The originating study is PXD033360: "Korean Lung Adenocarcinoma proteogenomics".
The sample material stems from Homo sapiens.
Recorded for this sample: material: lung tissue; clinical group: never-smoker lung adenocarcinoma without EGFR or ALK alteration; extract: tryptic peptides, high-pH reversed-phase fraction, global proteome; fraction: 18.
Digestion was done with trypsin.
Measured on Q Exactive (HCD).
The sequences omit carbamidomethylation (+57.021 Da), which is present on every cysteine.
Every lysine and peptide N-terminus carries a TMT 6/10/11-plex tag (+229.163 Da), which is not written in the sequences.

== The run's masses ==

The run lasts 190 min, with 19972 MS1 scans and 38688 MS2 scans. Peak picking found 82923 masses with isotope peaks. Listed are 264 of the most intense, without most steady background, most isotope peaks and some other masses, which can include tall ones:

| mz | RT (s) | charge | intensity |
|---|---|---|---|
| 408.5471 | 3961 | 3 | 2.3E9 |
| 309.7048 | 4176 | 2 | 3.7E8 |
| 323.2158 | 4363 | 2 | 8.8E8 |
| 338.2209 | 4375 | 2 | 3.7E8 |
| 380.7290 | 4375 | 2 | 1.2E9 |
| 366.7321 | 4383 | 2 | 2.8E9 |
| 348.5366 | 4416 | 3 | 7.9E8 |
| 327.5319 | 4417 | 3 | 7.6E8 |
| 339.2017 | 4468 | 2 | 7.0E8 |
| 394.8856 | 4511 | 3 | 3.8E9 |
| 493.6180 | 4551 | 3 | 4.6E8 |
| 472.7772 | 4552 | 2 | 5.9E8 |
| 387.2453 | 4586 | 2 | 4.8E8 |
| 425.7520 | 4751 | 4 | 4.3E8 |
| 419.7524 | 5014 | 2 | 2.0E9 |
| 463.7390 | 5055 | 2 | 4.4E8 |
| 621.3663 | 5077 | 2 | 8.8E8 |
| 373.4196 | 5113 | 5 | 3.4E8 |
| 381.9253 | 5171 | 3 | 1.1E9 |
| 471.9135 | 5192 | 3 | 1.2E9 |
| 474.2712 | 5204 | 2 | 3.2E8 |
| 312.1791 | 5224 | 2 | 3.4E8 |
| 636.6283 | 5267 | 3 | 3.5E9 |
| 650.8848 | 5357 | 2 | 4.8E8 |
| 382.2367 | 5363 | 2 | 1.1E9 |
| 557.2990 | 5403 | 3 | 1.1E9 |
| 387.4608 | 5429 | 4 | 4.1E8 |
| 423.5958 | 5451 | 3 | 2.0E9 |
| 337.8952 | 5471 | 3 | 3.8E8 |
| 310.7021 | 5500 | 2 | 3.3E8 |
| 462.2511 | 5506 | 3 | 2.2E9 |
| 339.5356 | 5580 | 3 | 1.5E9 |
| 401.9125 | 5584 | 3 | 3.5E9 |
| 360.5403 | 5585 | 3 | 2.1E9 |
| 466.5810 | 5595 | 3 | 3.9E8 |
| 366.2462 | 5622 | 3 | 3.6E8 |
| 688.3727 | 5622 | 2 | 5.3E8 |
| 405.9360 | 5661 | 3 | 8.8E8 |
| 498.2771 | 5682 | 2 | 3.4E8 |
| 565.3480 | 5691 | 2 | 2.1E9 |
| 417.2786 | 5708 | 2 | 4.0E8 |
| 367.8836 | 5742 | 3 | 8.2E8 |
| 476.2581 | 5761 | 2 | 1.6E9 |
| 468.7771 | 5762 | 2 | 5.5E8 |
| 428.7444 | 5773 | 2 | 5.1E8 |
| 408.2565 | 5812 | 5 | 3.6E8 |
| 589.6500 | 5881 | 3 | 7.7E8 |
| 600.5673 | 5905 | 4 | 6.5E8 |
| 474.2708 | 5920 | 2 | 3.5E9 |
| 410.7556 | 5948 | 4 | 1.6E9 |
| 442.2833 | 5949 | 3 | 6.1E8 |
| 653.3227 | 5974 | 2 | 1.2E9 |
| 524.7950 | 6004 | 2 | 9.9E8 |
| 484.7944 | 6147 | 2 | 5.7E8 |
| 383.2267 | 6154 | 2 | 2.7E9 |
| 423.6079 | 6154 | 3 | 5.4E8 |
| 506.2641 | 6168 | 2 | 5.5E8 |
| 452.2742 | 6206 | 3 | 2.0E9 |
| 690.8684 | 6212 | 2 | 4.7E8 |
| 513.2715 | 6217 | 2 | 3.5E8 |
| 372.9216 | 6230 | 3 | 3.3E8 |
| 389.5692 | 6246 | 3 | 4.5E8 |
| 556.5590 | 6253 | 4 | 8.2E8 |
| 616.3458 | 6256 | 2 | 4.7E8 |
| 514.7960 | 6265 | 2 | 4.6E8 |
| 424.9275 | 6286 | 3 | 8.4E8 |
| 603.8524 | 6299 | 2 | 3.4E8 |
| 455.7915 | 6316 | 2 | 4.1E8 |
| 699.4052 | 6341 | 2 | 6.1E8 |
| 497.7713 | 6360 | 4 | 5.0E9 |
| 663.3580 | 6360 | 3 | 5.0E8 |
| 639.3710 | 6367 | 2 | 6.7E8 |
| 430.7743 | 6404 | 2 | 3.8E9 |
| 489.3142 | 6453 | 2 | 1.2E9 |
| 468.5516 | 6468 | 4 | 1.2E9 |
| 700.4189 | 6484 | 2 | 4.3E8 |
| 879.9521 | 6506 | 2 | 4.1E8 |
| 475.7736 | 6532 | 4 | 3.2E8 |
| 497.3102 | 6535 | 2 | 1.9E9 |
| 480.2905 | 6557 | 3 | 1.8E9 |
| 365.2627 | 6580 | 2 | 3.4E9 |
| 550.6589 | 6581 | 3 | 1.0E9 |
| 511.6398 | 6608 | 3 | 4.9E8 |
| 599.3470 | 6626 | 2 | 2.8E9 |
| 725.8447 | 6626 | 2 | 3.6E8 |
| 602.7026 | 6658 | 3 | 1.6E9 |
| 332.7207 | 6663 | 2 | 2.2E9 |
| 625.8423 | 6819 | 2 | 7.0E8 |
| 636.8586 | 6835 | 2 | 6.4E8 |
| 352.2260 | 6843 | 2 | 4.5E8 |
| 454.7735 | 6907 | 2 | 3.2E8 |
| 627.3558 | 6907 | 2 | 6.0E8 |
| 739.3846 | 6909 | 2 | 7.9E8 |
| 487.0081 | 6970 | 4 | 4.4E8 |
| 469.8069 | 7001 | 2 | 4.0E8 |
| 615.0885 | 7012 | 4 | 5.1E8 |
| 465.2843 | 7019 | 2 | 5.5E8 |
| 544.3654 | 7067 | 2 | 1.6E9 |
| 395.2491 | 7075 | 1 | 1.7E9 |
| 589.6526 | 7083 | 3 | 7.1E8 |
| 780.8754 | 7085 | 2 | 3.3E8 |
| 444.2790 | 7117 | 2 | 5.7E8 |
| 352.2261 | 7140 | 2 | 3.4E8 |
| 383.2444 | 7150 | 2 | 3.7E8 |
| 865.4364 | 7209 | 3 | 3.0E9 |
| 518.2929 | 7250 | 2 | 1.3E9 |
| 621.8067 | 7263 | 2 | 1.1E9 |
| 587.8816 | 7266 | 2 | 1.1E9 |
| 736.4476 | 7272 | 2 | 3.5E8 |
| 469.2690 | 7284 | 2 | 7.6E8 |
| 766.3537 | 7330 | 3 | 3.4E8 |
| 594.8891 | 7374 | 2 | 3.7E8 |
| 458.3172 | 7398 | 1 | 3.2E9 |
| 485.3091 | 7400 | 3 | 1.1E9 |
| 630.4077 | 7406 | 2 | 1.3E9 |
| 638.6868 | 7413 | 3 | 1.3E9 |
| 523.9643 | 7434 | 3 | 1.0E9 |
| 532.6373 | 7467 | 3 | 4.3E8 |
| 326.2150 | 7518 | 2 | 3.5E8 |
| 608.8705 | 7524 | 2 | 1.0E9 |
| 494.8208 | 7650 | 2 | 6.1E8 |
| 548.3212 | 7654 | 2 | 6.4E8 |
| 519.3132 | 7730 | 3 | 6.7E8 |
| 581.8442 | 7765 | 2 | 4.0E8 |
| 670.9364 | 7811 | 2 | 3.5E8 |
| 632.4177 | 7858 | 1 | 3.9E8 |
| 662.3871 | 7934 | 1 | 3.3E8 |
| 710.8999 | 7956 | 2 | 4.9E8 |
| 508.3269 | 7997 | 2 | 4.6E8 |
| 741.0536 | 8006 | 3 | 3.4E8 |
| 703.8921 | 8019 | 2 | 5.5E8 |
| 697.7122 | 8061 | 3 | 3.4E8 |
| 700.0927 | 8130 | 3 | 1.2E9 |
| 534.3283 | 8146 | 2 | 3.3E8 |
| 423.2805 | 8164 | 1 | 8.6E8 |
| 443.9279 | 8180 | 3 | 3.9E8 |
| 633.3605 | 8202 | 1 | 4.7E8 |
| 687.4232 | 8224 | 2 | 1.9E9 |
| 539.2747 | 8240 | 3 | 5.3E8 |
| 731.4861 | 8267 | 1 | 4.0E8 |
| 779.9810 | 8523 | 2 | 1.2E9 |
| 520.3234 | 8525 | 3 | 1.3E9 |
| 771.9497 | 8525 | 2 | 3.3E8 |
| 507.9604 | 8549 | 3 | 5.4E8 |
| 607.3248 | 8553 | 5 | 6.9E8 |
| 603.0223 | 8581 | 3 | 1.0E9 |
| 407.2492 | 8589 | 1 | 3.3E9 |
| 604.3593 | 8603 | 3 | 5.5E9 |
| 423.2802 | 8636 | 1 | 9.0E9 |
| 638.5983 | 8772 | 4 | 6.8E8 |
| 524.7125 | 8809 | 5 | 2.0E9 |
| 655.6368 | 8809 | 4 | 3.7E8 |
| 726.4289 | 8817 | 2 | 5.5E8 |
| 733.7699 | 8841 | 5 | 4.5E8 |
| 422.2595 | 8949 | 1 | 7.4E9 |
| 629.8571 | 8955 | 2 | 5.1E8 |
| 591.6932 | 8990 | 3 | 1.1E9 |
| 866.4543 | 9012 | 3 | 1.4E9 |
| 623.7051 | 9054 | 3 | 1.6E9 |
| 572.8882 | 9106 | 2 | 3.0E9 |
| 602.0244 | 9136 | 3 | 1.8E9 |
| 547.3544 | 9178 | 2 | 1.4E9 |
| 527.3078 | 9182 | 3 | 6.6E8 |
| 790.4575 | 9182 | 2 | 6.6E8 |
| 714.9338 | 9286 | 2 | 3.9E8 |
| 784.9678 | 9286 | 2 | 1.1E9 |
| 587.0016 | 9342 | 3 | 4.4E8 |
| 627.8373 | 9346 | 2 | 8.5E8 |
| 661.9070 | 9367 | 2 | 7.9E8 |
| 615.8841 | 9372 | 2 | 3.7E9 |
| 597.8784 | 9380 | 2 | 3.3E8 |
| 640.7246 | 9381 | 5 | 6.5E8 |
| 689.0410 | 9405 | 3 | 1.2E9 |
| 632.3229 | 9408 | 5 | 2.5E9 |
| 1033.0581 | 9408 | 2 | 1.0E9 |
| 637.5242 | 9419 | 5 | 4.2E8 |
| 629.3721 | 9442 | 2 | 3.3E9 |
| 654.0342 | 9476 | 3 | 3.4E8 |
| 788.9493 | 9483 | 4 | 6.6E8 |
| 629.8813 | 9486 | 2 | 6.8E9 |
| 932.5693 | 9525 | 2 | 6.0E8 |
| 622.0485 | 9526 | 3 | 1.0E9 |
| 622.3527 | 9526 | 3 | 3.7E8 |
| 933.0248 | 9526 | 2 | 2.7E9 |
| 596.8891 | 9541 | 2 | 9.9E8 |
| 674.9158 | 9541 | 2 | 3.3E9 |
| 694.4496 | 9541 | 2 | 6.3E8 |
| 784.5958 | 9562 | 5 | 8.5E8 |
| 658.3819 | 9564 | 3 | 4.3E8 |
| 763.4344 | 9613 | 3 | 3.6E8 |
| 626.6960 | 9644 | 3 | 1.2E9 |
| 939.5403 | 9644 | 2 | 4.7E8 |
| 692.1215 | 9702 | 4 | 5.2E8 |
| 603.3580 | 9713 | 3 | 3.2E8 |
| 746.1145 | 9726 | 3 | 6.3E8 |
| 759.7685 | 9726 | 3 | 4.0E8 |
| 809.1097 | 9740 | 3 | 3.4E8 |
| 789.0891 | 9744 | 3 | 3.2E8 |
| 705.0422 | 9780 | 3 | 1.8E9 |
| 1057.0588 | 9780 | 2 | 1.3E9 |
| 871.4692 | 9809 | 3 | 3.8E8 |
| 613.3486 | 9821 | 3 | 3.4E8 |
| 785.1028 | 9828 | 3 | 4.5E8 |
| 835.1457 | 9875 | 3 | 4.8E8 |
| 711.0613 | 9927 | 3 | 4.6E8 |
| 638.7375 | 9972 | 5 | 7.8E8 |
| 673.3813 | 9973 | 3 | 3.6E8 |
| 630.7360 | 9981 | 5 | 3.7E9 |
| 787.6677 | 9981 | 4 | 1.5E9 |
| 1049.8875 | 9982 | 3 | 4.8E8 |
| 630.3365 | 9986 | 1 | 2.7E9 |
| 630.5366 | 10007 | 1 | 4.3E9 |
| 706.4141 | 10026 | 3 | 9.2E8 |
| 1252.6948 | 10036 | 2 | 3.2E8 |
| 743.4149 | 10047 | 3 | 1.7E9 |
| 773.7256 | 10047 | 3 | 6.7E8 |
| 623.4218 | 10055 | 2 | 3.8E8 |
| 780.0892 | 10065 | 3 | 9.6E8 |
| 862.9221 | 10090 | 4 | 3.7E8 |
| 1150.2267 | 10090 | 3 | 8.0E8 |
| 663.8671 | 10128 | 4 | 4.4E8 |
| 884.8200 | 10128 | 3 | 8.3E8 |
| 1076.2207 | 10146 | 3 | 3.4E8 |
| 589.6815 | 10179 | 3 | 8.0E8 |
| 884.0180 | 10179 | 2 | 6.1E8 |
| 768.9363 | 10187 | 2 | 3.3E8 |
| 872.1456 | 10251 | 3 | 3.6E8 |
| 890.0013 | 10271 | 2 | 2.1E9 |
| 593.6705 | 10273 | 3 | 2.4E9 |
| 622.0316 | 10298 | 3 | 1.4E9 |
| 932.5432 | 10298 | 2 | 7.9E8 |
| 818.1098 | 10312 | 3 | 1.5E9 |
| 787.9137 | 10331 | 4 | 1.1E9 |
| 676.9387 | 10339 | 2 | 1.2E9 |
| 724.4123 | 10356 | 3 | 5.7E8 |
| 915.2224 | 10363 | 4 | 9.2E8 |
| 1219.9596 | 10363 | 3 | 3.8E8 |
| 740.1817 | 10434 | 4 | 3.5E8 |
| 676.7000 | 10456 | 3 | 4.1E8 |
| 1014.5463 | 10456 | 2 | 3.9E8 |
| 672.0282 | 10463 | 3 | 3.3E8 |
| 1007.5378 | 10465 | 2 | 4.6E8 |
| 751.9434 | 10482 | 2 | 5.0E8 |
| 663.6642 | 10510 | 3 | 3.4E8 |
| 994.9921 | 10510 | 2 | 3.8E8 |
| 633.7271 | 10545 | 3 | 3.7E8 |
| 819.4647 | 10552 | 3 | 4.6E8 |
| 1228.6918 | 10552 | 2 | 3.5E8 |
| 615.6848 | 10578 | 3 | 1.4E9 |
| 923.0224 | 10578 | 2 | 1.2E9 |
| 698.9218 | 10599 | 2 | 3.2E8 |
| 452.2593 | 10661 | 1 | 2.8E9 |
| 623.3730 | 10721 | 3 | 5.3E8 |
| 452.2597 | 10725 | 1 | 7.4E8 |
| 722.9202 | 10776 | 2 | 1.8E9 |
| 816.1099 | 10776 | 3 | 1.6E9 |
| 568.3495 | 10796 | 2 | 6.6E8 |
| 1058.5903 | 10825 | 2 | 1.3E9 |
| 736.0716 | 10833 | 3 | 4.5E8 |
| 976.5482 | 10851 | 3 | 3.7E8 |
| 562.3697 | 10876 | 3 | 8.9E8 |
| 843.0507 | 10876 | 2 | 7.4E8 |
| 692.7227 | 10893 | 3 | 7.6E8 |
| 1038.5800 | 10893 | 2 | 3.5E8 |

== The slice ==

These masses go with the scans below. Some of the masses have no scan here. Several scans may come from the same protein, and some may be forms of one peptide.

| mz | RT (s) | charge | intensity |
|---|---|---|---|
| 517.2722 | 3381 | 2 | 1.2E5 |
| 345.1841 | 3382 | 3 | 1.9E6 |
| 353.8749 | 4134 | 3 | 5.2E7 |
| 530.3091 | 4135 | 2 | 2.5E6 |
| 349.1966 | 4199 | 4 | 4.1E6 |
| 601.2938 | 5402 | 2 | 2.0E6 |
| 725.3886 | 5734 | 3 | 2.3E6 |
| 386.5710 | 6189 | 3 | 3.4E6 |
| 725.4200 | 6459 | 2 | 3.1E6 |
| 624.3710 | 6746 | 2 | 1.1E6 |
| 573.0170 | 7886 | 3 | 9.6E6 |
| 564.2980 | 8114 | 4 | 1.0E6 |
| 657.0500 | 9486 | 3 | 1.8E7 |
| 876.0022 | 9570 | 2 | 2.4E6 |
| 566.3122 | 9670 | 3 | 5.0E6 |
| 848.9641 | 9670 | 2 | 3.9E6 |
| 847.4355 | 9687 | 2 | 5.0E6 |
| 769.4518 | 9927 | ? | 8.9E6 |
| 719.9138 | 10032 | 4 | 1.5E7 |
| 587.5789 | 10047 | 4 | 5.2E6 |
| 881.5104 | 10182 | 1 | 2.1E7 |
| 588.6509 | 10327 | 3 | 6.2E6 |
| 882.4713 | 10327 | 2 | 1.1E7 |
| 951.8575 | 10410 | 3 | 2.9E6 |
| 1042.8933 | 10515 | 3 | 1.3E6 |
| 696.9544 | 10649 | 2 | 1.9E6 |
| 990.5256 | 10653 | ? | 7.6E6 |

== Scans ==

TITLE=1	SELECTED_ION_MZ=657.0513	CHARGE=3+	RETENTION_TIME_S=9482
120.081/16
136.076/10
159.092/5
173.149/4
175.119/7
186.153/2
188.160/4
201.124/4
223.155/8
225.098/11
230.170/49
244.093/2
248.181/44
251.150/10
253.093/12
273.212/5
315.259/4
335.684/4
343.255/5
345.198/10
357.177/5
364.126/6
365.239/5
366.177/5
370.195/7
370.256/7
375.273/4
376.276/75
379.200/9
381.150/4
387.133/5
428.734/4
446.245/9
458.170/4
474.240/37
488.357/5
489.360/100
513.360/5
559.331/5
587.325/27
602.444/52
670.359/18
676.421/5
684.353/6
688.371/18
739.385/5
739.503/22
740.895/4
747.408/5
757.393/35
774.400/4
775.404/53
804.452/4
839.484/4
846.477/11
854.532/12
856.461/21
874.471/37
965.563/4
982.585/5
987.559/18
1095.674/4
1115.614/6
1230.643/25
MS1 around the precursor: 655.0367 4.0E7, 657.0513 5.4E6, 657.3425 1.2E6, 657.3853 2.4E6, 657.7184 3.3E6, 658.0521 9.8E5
Leading candidate: DEITSVLQDHLIK (almost certain)
Explained peaks:
376.276: y1
489.360: y2
602.444: y3
739.503: y4
370.256: y4++
854.532: y5
982.585: y6
1095.674: y7
345.198: b1
474.240: b2
587.325: b3
688.371: b4
775.404: b5
874.471: b6
987.559: b7
1115.614: b8
1230.643: b9
684.353: b10++
740.895: b11++
965.563: y6-NH3
670.359: b4-H2O
757.393: b5-H2O
856.461: b6-H2O
446.245: a2
559.331: a3
747.408: a5
846.477: a6
223.155: int. HL-CO
225.098: int. DH-CO
244.093: int. QD
251.150: int. HL
253.093: int. DH
357.177: int. LQD
366.177: int. DHL
381.150: int. QDH
230.170: whole tag

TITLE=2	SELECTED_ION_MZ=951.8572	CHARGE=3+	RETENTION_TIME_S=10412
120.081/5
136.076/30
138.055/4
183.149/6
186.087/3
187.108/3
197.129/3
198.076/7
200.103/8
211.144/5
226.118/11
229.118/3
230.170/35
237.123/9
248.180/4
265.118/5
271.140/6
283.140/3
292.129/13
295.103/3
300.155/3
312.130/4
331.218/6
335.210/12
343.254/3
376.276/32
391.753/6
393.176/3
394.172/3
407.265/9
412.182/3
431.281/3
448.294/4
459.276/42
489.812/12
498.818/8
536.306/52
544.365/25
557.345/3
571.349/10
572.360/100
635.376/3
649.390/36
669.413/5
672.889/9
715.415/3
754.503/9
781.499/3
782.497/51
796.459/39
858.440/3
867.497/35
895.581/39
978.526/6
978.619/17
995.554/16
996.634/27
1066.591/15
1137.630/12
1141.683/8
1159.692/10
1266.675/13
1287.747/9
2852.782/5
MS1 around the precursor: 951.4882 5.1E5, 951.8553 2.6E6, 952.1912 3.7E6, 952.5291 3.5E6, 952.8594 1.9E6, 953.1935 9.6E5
Leading candidate: TQIPILTYQGGSVEAAQAFLCK (almost certain)
Explained peaks:
376.276: y1
536.306: y2
649.390: y3
796.459: y4
867.497: y5
995.554: y6
1066.591: y7
1137.630: y8
1266.675: y9
331.218: b1
459.276: b2
572.360: b3
669.413: b4
782.497: b5
895.581: b6
996.634: b7
1159.692: b8
1287.747: b9
978.526: y6-NH3
978.619: b7-H2O
1141.683: b8-H2O
431.281: a2
544.365: a3
754.503: a5
183.149: int. IP-CO
186.087: int. QG
187.108: int. SV
200.103: int. AQ
211.144: int. IP
229.118: int. VE
237.123: int. TY-CO
265.118: int. TY
271.140: int. AAQ
292.129: int. YQ
300.155: int. VEA
393.176: int. TYQ
120.081: immonium F
136.076: immonium Y
230.170: whole tag

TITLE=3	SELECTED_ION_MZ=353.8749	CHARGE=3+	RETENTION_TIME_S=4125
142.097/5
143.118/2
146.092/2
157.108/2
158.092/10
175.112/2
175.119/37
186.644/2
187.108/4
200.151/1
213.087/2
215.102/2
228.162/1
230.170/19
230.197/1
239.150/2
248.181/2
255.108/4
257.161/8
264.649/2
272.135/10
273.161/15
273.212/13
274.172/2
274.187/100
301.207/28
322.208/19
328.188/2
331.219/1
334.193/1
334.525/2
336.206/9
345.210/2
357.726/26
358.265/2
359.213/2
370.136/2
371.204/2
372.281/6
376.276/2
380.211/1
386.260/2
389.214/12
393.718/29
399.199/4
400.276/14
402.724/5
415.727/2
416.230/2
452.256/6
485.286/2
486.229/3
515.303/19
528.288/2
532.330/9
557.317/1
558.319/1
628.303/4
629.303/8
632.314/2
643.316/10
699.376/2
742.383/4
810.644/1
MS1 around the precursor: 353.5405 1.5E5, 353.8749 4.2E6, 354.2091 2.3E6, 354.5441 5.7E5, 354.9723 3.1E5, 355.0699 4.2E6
Leading candidate: AVDRDVR (almost certain)
Explained peaks:
175.119: y1
274.187: y2
389.214: y3
273.161: y4++
380.211: y6++
301.207: b1
400.276: b2
515.303: b3
336.206: b4++
393.718: b5++
157.108: y1-H2O
158.092: y1-NH3
257.161: y2-NH3
371.204: y3-H2O
528.288: y4-NH3
264.649: y4-NH3++
643.316: y5-NH3
742.383: y6-NH3
273.212: a1
372.281: a2
187.108: int. VD-CO
215.102: int. VD
272.135: int. DR
486.229: int. VDRD
230.170: whole tag

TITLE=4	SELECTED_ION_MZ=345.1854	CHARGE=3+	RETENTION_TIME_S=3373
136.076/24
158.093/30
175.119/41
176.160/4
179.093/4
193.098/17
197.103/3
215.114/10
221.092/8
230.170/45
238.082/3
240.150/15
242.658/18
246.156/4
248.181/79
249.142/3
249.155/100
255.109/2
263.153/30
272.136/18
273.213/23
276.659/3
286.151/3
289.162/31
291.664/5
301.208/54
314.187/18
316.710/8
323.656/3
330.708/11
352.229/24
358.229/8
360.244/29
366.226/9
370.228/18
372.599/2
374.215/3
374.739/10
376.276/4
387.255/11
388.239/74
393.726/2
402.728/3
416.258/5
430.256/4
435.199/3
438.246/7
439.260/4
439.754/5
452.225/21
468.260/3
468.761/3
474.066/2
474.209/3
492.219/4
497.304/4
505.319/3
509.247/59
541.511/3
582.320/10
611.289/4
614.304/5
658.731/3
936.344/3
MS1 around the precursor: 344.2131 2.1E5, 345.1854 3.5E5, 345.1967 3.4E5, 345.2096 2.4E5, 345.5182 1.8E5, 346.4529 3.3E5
Leading candidate: ASHGYGGR (almost certain)
Explained peaks:
175.119: y1
289.162: y3
452.225: y4
509.247: y5
323.656: y6++
301.208: b1
388.239: b2
263.153: b3++
582.320: b4
291.664: b4++
158.093: y1-NH3
215.114: y2-NH3
272.136: y3-NH3
435.199: y4-NH3
492.219: y5-NH3
370.228: b2-H2O
273.213: a1
360.244: a2
497.304: a3
193.098: int. GY-CO
221.092: int. GY
136.076: immonium Y
230.170: whole tag

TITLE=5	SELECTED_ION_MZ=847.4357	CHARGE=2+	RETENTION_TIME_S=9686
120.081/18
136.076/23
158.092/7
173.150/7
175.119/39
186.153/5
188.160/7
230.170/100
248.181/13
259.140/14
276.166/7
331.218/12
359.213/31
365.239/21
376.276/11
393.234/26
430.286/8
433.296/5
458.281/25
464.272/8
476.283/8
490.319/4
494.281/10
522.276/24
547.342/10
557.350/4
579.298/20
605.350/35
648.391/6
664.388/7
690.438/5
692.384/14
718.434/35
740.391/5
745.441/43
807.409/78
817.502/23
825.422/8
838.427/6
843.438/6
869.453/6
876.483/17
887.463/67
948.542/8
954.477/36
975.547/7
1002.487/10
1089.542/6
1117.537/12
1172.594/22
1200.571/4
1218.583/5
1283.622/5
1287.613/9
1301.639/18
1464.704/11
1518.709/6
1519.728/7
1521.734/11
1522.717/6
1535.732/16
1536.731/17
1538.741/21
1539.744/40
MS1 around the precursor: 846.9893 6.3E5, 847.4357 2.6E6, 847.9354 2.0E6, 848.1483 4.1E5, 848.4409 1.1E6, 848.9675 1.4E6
Leading candidate: YEGIDFYTSITR (almost certain)
Explained peaks:
175.119: y1
276.166: y2
476.283: y4
740.391: y6
887.463: y7
1002.487: y8
1172.594: y10
1301.639: y11
393.234: b1
522.276: b2
579.298: b3
692.384: b4
807.409: b5
954.477: b6
1117.537: b7
1218.583: b8
158.092: y1-NH3
259.140: y2-NH3
869.453: y7-H2O
1283.622: y11-H2O
1200.571: b8-H2O
1287.613: b9-H2O
365.239: a1
494.281: a2
664.388: a4
1089.542: a7
838.427: precursor-H2O++
120.081: immonium F
136.076: immonium Y
230.170: whole tag

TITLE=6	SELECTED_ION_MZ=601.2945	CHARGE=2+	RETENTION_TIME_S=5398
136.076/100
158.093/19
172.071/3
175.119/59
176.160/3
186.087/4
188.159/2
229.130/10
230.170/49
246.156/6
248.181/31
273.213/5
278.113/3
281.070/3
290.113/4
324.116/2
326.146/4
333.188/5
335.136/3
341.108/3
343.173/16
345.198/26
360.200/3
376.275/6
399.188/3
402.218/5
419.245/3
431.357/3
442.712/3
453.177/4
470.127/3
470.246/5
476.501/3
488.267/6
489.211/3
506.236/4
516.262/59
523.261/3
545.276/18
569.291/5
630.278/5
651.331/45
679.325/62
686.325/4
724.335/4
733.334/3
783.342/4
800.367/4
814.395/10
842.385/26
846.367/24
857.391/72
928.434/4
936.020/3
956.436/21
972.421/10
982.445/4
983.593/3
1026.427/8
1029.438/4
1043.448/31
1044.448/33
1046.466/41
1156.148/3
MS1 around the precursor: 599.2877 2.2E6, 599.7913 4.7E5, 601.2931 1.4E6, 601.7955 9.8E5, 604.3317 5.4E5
Leading candidate: DGNYYNAR (almost certain)
Explained peaks:
175.119: y1
246.156: y2
360.200: y3
523.261: y4
686.325: y5
800.367: y6
857.391: y7
345.198: b1
402.218: b2
516.262: b3
679.325: b4
842.385: b5
956.436: b6
158.093: y1-NH3
229.130: y2-NH3
343.173: y3-NH3
506.236: y4-NH3
783.342: y6-NH3
488.267: a3
651.331: a4
814.395: a5
928.434: a6
172.071: int. GN
186.087: int. NA
278.113: int. NY
335.136: int. GNY
136.076: immonium Y
230.170: whole tag

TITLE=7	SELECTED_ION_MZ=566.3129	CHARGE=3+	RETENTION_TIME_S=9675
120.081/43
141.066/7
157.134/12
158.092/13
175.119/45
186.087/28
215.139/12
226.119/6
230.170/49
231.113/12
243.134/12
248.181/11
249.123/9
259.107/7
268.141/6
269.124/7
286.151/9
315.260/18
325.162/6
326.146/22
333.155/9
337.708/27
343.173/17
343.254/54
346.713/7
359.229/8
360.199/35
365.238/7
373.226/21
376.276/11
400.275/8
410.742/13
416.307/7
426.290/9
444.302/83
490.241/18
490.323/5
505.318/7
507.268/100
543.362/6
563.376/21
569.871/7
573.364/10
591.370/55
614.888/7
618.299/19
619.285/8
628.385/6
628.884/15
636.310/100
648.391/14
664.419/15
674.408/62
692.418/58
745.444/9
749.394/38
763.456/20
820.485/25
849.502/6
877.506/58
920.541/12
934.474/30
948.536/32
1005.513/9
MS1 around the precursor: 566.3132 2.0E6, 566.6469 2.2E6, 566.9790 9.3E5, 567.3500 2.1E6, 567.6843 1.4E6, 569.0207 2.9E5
Leading candidate: LTFTAGGAIEFGQR (almost certain)
Explained peaks:
175.119: y1
360.199: y3
507.268: y4
636.310: y5
749.394: y6
934.474: y9
1005.513: y10
343.254: b1
444.302: b2
591.370: b3
692.418: b4
763.456: b5
877.506: b7
948.536: b8
158.092: y1-NH3
286.151: y2-NH3
343.173: y3-NH3
490.241: y4-NH3
618.299: y5-H2O
619.285: y5-NH3
426.290: b2-H2O
573.364: b3-H2O
674.408: b4-H2O
745.444: b5-H2O
315.260: a1
416.307: a2
563.376: a3
664.419: a4
849.502: a7
920.541: a8
186.087: int. GQ
215.139: int. IE-CO
231.113: int. TF-H2O
243.134: int. IE
249.123: int. TF
333.155: int. FGQ
120.081: immonium F
230.170: whole tag

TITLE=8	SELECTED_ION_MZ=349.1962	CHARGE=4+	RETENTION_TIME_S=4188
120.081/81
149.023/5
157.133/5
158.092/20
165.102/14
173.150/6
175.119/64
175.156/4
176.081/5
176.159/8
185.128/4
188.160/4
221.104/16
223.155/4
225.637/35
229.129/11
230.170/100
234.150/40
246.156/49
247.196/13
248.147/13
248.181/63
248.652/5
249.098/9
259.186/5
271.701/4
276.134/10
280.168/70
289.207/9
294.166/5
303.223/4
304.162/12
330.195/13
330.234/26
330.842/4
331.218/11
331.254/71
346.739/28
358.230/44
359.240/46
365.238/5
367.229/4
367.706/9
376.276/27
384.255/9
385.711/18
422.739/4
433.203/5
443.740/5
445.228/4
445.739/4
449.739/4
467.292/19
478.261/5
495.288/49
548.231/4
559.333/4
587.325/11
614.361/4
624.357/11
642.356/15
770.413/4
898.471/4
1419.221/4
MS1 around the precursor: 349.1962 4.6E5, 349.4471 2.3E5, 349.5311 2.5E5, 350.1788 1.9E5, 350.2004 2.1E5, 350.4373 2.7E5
Leading candidate: QHFQQHLAR (almost certain)
Explained peaks:
175.119: y1
246.156: y2
359.240: y3
248.652: y4++
624.357: y5
358.230: b1
495.288: b2
248.147: b2++
642.356: b3
770.413: b4
385.711: b4++
898.471: b5
449.739: b5++
158.092: y1-NH3
229.129: y2-NH3
478.261: b2-NH3
330.234: a1
467.292: a2
614.361: a3
157.133: int. LA-CO
185.128: int. LA
276.134: int. FQ
120.081: immonium F
230.170: whole tag

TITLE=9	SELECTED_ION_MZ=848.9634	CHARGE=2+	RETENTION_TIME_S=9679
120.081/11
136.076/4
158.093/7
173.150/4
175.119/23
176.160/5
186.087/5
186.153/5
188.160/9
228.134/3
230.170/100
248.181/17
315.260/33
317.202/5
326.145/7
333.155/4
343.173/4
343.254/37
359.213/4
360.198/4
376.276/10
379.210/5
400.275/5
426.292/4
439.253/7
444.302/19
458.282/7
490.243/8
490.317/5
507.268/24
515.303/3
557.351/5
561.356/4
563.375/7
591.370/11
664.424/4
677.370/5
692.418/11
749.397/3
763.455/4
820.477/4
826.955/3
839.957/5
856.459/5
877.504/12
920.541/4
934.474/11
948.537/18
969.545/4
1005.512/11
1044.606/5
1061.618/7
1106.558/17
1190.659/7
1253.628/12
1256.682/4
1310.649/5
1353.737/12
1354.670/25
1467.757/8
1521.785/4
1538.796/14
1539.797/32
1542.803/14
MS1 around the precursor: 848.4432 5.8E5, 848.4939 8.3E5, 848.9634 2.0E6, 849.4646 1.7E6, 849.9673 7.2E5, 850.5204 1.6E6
Same neutral mass as scan 7, at another charge and at about the same time. The peaks in common include that scan's b7, b8, y1, y3, y4, y6, y9 and y10.
Leading candidate: LTFTAGGAIEFGQR (almost certain)
Explained peaks:
175.119: y1
360.198: y3
507.268: y4
749.397: y6
934.474: y9
1005.512: y10
1106.558: y11
1253.628: y12
1354.670: y13
343.254: b1
444.302: b2
591.370: b3
692.418: b4
763.455: b5
820.477: b6
877.504: b7
948.537: b8
1061.618: b9
1190.659: b10
158.093: y1-NH3
343.173: y3-NH3
490.243: y4-NH3
426.292: b2-H2O
315.260: a1
563.375: a3
664.424: a4
920.541: a8
839.957: precursor-H2O++
186.087: int. GQ
333.155: int. FGQ
120.081: immonium F
230.170: whole tag

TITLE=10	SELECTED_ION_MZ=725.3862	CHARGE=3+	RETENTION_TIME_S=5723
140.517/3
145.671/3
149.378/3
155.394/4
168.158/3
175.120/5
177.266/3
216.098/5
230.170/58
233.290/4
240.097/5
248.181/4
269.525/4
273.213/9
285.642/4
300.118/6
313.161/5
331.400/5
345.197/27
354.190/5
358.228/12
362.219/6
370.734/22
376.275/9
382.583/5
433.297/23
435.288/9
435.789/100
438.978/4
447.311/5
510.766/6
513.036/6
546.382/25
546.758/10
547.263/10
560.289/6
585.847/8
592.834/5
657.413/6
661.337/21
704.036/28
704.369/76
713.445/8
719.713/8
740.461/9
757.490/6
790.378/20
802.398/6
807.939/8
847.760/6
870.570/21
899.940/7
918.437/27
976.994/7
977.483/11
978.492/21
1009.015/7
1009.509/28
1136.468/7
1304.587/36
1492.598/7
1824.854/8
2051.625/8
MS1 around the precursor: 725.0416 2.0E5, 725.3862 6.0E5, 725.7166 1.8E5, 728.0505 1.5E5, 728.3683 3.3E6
Leading candidate: DQSTEQSPSDLPQRK (almost certain)
Explained peaks:
376.275: y1
757.490: y4
870.570: y5
435.789: y5++
807.939: y12++
345.197: b1
560.289: b3
661.337: b4
790.378: b5
918.437: b6
1304.587: b10
899.940: b14++
740.461: y4-NH3
370.734: y4-NH3++
719.713: precursor-NH3+++
300.118: int. PSD
230.170: whole tag

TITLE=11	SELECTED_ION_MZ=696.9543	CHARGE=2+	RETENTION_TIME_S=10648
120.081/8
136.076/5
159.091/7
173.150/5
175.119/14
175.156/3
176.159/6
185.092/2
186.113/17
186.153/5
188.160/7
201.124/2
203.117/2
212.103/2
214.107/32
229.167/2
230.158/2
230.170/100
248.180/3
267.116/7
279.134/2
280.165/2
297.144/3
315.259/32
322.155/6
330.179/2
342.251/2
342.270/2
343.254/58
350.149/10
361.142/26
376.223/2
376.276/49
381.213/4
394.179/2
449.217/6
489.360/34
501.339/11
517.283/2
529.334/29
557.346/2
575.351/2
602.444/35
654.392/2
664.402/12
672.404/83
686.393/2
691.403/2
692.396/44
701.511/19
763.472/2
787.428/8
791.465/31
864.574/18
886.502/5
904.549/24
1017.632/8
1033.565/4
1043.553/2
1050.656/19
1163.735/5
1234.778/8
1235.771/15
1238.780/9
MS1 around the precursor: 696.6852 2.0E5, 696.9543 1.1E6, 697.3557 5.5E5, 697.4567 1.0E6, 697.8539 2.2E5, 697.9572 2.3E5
Leading candidate: LWYVLLK (almost certain)
Explained peaks:
376.276: y1
489.360: y2
602.444: y3
701.511: y4
864.574: y5
1050.656: y6
343.254: b1
529.334: b2
692.396: b3
791.465: b4
904.549: b5
1017.632: b6
315.259: a1
501.339: a2
664.402: a3
763.472: a4
322.155: int. WY-CO
350.149: int. WY
376.223: int. YVL
449.217: int. WYV
136.076: immonium Y
159.091: immonium W
230.170: whole tag

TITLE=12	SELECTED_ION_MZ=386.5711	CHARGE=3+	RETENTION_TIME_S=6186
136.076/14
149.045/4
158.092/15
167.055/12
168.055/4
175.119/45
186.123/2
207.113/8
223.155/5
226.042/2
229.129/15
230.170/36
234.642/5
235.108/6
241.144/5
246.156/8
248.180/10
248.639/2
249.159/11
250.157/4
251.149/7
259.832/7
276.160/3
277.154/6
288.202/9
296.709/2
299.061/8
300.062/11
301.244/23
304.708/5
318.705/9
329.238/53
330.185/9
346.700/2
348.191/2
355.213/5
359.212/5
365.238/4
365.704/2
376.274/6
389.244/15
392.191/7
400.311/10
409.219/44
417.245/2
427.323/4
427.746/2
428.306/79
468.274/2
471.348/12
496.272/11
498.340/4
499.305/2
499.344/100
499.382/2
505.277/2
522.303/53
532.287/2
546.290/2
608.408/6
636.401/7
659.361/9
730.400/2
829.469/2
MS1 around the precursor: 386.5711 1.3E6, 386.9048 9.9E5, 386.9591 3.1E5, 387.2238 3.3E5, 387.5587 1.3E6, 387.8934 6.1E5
Leading candidate: VVAHLYAR (almost certain)
Explained peaks:
175.119: y1
246.156: y2
409.219: y3
522.303: y4
659.361: y5
330.185: y5++
730.400: y6
365.704: y6++
829.469: y7
329.238: b1
428.306: b2
499.344: b3
636.401: b4
318.705: b4++
158.092: y1-NH3
229.129: y2-NH3
392.191: y3-NH3
505.277: y4-NH3
301.244: a1
400.311: a2
471.348: a3
608.408: a4
207.113: int. YA-CO
223.155: int. HL-CO
235.108: int. YA
249.159: int. LY-CO
251.149: int. HL
277.154: int. LY
348.191: int. LYA
136.076: immonium Y
230.170: whole tag

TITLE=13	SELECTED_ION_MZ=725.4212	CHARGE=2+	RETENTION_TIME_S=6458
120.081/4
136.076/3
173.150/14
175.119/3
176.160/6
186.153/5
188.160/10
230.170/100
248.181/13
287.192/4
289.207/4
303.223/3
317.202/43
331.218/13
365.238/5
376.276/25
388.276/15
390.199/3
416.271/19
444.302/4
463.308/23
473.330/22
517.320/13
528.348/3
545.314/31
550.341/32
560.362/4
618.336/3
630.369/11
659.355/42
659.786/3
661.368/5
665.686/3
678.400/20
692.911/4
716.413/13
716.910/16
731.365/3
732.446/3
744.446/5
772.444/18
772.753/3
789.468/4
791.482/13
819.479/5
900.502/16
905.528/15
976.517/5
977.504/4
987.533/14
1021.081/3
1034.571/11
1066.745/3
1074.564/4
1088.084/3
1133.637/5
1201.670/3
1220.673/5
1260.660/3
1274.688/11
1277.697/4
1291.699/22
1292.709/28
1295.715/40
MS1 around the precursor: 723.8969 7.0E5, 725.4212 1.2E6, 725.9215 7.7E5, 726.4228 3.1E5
Leading candidate: SVENLQSSK (almost certain)
Explained peaks:
376.276: y1
463.308: y2
550.341: y3
678.400: y4
791.482: y5
905.528: y6
1034.571: y7
1133.637: y8
317.202: b1
416.271: b2
545.314: b3
659.355: b4
772.444: b5
900.502: b6
987.533: b7
1074.564: b8
661.368: y4-NH3
289.207: a1
388.276: a2
517.320: a3
744.446: a5
716.413: precursor-H2O++
716.910: precursor-NH3++
230.170: whole tag

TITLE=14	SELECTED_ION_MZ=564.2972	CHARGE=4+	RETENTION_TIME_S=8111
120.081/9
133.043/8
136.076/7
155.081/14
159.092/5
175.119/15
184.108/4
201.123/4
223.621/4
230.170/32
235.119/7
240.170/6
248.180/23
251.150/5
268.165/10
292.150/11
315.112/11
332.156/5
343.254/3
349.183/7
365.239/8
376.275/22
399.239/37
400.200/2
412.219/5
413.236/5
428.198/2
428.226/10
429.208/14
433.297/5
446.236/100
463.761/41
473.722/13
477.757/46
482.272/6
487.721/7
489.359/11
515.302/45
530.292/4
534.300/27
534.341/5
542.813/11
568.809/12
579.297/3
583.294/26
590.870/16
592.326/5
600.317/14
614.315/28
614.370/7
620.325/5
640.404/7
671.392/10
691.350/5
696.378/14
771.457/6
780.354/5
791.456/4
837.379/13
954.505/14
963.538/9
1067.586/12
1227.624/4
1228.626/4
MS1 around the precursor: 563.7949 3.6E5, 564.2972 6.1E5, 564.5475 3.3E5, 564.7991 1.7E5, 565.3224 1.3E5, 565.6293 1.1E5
Leading candidate: LGDVGM[+15.9949]AELCPGLLHPSSR (highly likely)
Explained peaks:
175.119: y1
349.183: y3
446.236: y4
223.621: y4++
583.294: y5
292.150: y5++
696.378: y6
963.538: y9
482.272: y9++
343.254: b1
515.302: b3
614.370: b4
671.392: b5
332.156: y3-NH3
428.226: y4-H2O
429.208: y4-NH3
791.456: y7-H2O
954.505: b8-CH4SO
1067.586: b9-CH4SO
1227.624: b10-CH4SO
268.165: int. PGL
315.112: int. CPG
428.198: int. LCPG
133.043: immonium C(cam)
230.170: whole tag
1228.626: b10-CH4SO iso1

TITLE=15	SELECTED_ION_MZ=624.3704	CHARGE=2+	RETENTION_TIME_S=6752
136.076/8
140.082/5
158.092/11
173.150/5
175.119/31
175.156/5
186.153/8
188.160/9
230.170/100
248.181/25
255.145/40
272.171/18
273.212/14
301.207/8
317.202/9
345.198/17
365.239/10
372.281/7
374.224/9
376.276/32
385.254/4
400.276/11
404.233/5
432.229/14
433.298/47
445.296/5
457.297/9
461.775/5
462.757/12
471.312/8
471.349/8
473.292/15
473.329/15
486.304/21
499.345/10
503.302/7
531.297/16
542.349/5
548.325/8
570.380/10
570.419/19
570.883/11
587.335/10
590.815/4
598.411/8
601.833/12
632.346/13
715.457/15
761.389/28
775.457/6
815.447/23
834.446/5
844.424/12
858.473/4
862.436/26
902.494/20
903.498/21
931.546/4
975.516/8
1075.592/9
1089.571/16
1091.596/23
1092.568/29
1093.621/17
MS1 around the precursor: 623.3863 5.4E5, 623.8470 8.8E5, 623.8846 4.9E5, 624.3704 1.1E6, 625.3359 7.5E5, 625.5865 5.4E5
Leading candidate: SGVNLDGK (almost certain)
Explained peaks:
376.276: y1
433.298: y2
548.325: y3
775.457: y5
931.546: y7
317.202: b1
374.224: b2
473.292: b3
587.335: b4
815.447: b6
531.297: y3-NH3
445.296: a3
230.170: whole tag

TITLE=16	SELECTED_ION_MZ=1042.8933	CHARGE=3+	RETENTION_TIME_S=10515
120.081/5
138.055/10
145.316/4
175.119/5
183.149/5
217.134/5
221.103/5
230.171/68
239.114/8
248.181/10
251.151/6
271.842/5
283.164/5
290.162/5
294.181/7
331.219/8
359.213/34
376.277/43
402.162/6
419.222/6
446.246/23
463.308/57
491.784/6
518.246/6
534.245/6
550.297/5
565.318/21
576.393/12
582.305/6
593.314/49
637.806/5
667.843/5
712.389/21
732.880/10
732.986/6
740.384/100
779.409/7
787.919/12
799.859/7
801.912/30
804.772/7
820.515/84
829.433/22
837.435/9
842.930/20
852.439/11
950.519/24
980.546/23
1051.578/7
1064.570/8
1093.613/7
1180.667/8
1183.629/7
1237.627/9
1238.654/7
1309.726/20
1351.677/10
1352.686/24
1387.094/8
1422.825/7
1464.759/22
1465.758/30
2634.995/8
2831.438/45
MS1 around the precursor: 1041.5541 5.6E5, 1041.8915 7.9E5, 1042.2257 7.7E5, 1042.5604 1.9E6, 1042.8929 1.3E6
Leading candidate: ESFFPLTEGNLHTIQSLCPFLSK isolated at M+3 (highly likely)
Explained peaks:
376.277: y1
463.308: y2
576.393: y3
820.515: y5
980.546: y6
1180.667: y8
359.213: b1
446.246: b2
593.314: b3
740.384: b4
837.435: b5
950.519: b6
1237.627: b9
1351.677: b10
1464.759: b11
842.930: b13-H2O++
331.219: a1
565.318: a3
712.389: a4
221.103: int. HT-H2O
239.114: int. HT
251.151: int. LH
402.162: int. TEGN
518.246: int. LCPF
120.081: immonium F
230.171: whole tag
1352.686: b10 iso1
1465.758: b11 iso1

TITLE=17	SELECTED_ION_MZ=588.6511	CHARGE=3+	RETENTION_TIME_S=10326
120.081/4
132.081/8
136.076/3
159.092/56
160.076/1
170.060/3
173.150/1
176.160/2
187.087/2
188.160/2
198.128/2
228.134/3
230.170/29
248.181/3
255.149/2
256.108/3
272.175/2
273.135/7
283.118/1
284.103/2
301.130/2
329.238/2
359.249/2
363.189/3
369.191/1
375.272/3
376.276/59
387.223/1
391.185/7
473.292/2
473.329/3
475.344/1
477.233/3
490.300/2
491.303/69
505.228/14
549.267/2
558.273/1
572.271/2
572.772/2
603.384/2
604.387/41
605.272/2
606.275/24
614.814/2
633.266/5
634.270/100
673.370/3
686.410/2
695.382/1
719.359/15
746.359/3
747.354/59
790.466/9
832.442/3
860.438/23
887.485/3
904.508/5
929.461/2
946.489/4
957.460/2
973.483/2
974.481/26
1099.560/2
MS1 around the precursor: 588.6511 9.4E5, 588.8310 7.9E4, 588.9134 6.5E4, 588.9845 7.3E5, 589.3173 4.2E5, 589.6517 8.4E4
Leading candidate: CN[+0.9840]EIINWLDK (almost certain)
Explained peaks:
376.276: y1
491.303: y2
604.387: y3
790.466: y4
904.508: y5
505.228: b2
634.270: b3
747.354: b4
860.438: b5
974.481: b6
359.249: y1-NH3
473.292: y2-H2O
387.223: y4-NH3++
887.485: y5-NH3
957.460: b6-NH3
477.233: a2
606.275: a3
719.359: a4
832.442: a5
946.489: a6
228.134: int. IN
273.135: int. NW-CO
301.130: int. NW
159.092: immonium W
230.170: whole tag

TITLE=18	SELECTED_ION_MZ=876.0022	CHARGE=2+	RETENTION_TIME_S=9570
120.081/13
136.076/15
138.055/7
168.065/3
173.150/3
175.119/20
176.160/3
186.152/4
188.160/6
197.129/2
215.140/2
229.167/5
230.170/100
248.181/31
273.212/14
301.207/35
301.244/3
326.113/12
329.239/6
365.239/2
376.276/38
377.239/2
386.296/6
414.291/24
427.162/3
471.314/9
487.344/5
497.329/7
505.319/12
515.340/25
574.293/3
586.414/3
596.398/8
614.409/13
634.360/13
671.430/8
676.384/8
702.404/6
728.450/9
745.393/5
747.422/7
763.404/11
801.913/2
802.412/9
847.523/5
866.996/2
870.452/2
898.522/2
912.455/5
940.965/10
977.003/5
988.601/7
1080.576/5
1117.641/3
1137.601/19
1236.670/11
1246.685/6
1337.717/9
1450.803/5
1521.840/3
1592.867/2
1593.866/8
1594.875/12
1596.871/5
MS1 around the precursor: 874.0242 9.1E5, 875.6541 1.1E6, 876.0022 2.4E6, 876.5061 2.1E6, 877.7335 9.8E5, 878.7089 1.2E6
Leading candidate: ALTVGGFIEEEK (almost certain)
Explained peaks:
376.276: y1
505.319: y2
634.360: y3
763.404: y4
1080.576: y7
1137.601: y8
1236.670: y9
1337.717: y10
1450.803: y11
301.207: b1
414.291: b2
515.340: b3
614.409: b4
671.430: b5
728.450: b6
988.601: b8
1117.641: b9
1246.685: b10
745.393: y4-H2O
497.329: b3-H2O
596.398: b4-H2O
273.212: a1
386.296: a2
487.344: a3
586.414: a4
866.996: precursor-H2O++
197.129: int. LT-H2O
215.140: int. LT
120.081: immonium F
230.170: whole tag

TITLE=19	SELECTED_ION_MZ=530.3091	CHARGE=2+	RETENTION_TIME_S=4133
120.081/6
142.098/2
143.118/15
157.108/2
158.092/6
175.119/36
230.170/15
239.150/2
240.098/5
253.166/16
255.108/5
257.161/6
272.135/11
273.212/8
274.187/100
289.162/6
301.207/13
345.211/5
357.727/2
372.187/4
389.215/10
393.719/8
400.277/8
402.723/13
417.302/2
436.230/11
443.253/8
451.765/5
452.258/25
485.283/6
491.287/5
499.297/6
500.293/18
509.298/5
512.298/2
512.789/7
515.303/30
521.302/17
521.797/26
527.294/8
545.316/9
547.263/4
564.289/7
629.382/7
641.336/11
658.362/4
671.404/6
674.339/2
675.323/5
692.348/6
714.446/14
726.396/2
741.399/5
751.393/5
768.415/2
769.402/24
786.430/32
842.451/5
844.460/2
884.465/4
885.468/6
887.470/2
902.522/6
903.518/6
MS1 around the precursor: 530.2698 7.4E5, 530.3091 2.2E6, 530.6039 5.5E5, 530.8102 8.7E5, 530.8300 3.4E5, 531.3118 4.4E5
The same neutral mass as scan 3, in a different charge state and at about the same time. Shared peaks include that scan's b1, b2, b3, b5++, y1, y2 and y3.
Leading candidate: AVDRDVR (almost certain)
Explained peaks:
175.119: y1
274.187: y2
389.215: y3
545.316: y4
301.207: b1
400.277: b2
515.303: b3
671.404: b4
786.430: b5
393.719: b5++
443.253: b6++
157.108: y1-H2O
158.092: y1-NH3
257.161: y2-NH3
372.187: y3-NH3
741.399: y6-H2O
768.415: b5-H2O
769.402: b5-NH3
273.212: a1
521.302: precursor-H2O++
521.797: precursor-NH3++
272.135: int. DR
230.170: whole tag

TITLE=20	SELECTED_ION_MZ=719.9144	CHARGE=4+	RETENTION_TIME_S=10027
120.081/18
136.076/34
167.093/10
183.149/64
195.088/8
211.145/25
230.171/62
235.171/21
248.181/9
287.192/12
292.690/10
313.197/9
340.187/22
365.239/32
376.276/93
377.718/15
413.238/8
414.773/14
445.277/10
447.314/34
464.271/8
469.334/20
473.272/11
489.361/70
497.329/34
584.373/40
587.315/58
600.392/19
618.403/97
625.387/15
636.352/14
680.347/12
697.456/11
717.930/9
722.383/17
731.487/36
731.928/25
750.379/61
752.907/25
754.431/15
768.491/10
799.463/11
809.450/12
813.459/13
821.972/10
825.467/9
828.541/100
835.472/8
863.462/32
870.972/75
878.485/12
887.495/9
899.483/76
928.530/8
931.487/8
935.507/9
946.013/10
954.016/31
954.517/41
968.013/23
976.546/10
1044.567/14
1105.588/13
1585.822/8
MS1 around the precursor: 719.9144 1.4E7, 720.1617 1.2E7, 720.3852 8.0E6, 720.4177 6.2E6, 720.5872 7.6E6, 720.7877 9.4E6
Leading candidate: GWNYILEKYDGHLPIEIK isolated at M+1 (almost certain)
Explained peaks:
376.276: y1
489.361: y2
618.403: y3
731.487: y4
828.541: y5
414.773: y5++
287.192: b1
473.272: b2
587.315: b3
750.379: b4
863.462: b5
976.546: b6
1105.588: b7
731.928: b8++
813.459: b9++
870.972: b10++
899.483: b11++
968.013: b12++
600.392: y3-H2O
445.277: a2
722.383: a4
835.472: a5
167.093: int. GH-CO
183.149: int. LP-CO
195.088: int. GH
211.145: int. LP
340.187: int. PIE
636.352: int. KYD
136.076: immonium Y
230.171: whole tag

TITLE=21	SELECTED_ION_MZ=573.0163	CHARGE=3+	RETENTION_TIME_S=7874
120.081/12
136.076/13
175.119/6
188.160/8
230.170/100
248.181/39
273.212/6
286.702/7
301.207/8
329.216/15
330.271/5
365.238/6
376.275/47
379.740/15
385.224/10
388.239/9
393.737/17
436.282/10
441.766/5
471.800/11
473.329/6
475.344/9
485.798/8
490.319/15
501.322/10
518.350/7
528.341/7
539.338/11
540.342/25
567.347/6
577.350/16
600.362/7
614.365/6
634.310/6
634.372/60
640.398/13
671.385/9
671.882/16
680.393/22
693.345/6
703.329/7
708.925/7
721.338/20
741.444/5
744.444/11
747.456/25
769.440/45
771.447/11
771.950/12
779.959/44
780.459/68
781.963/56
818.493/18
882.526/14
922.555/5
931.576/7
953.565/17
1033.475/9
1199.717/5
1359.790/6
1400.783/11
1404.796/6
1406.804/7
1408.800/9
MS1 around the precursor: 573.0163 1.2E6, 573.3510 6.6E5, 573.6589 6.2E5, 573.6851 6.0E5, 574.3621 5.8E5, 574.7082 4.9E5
Leading candidate: ASLRELALGSNK (almost certain)
Explained peaks:
376.275: y1
490.319: y2
577.350: y3
634.372: y4
747.456: y5
818.493: y6
931.576: y7
708.925: y11++
301.207: b1
388.239: b2
501.322: b3
329.216: b4++
393.737: b5++
485.798: b7++
614.365: b10++
671.385: b11++
640.398: b4-NH3
769.440: b5-NH3
385.224: b5-NH3++
882.526: b6-NH3
441.766: b6-NH3++
953.565: b7-NH3
273.212: a1
473.329: a3
567.347: precursor-NH3+++
230.170: whole tag

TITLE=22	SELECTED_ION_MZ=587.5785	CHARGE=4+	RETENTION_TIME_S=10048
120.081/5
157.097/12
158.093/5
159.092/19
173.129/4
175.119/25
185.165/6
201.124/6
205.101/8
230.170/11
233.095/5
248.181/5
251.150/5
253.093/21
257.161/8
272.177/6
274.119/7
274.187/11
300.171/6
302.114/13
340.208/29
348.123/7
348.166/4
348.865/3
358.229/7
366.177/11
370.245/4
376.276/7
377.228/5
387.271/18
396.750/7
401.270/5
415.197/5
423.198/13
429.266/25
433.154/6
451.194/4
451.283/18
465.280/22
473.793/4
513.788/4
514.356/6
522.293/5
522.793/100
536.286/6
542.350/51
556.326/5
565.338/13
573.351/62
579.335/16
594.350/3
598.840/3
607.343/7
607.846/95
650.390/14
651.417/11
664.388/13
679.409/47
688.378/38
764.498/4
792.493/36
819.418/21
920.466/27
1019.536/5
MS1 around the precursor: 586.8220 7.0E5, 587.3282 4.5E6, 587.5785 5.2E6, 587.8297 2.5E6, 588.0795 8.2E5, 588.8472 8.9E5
Leading candidate: GAALHLHDIGIVTMDWLVR isolated at M+1 (almost certain)
Explained peaks:
175.119: y1
274.187: y2
387.271: y3
573.351: y4
688.378: y5
819.418: y6
920.466: y7
1019.536: y8
358.229: b2
429.266: b3
542.350: b4
679.409: b5
340.208: b5++
792.493: b6
396.750: b6++
465.280: b7++
522.793: b8++
348.865: b8+++
579.335: b9++
607.846: b10++
664.388: b11++
158.093: y1-NH3
257.161: y2-NH3
370.245: y3-NH3
556.326: y4-NH3
513.788: b8-H2O++
598.840: b10-H2O++
401.270: a3
514.356: a4
651.417: a5
764.498: a6
173.129: int. VT-CO
201.124: int. VT
205.101: int. TM-CO
233.095: int. TM
251.150: int. LH
253.093: int. HD
272.177: int. WL-CO
274.119: int. DW-CO
300.171: int. WL
302.114: int. DW
348.123: int. TMD
366.177: int. LHD
415.197: int. DWL
423.198: int. HDIG
433.154: int. MDW
159.092: immonium W
230.170: whole tag

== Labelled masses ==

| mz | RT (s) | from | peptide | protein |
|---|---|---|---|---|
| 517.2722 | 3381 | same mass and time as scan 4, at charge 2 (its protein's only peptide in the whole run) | ASHGYGGR | HCLS1 (rests on one peptide) |
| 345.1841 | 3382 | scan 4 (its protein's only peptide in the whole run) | ASHGYGGR | HCLS1 (rests on one peptide) |
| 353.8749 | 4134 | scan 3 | AVDRDVR | ALAD |
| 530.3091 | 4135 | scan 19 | AVDRDVR | ALAD |
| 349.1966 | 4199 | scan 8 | QHFQQHLAR | VCPIP1 |
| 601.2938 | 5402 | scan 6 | DGNYYNAR | DGLUCY |
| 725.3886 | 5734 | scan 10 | DQSTEQSPSDLPQRK | VCPIP1 |
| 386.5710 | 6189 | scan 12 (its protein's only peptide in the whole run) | VVAHLYAR | NUDT16L1 (rests on one peptide) |
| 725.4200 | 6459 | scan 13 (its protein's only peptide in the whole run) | SVENLQSSK | NOS3 (rests on one peptide) |
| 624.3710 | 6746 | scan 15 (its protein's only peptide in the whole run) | SGVNLDGK | MTHFD1L (rests on one peptide) |
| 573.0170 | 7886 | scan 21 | ASLRELALGSNK | RNH1 |
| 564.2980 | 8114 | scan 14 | LGDVGM[+15.9949]AELCPGLLHPSSR | RNH1 |
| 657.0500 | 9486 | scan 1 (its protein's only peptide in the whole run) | DEITSVLQDHLIK | LTN1 (rests on one peptide) |
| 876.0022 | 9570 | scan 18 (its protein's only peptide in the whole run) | ALTVGGFIEEEK | RBM27 (rests on one peptide) |
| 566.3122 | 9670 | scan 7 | LTFTAGGAIEFGQR | WBP2 |
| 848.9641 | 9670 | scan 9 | LTFTAGGAIEFGQR | WBP2 |
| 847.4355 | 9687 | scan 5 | YEGIDFYTSITR | HSPA8 (or a close relative) |
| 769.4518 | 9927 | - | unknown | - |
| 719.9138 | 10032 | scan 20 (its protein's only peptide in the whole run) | GWNYILEKYDGHLPIEIK isolated at M+1 | NAMPT (rests on one peptide) |
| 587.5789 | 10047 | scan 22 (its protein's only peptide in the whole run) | GAALHLHDIGIVTMDWLVR isolated at M+1 | ADA2 (rests on one peptide) |
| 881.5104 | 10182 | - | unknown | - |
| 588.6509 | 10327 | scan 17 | CN[+0.9840]EIINWLDK | HSPA8 |
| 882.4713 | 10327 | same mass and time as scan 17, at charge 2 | CN[+0.9840]EIINWLDK | HSPA8 |
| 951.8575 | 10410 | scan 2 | TQIPILTYQGGSVEAAQAFLCK | DGLUCY |
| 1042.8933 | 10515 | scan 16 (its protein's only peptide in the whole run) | ESFFPLTEGNLHTIQSLCPFLSK isolated at M+3 | LTN1 (rests on one peptide) |
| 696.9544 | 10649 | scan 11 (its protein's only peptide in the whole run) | LWYVLLK | MRPL47 (rests on one peptide) |
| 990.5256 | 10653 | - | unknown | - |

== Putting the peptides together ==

- Scans 1 and 16: 2 peptides of E3 ubiquitin-protein ligase listerin (LTN1, O94822). These scans cover residues 188-200 and 1114-1136 of its 1766 residues.
- Scans 2 and 6: 2 peptides of D-glutamate cyclase, mitochondrial (DGLUCY, Q7Z3D6). These scans cover residues 398-419 and 442-449 of its 616 residues.
- Scans 5 and 17: 2 peptides of Heat shock cognate 71 kDa protein (HSPA8, P11142). These scans cover residues 288-299 and 574-583 of its 646 residues. 1 of the peptides could also come from a close relative.
- Scans 8 and 10: 2 peptides of Deubiquitinating protein VCPIP1 (VCPIP1, Q96JH7). These scans cover residues 244-252 and 1126-1140 of its 1222 residues.
- Scans 14 and 21: 2 peptides of Ribonuclease inhibitor (RNH1, P13489). These scans cover residues 227-257 of its 461 residues.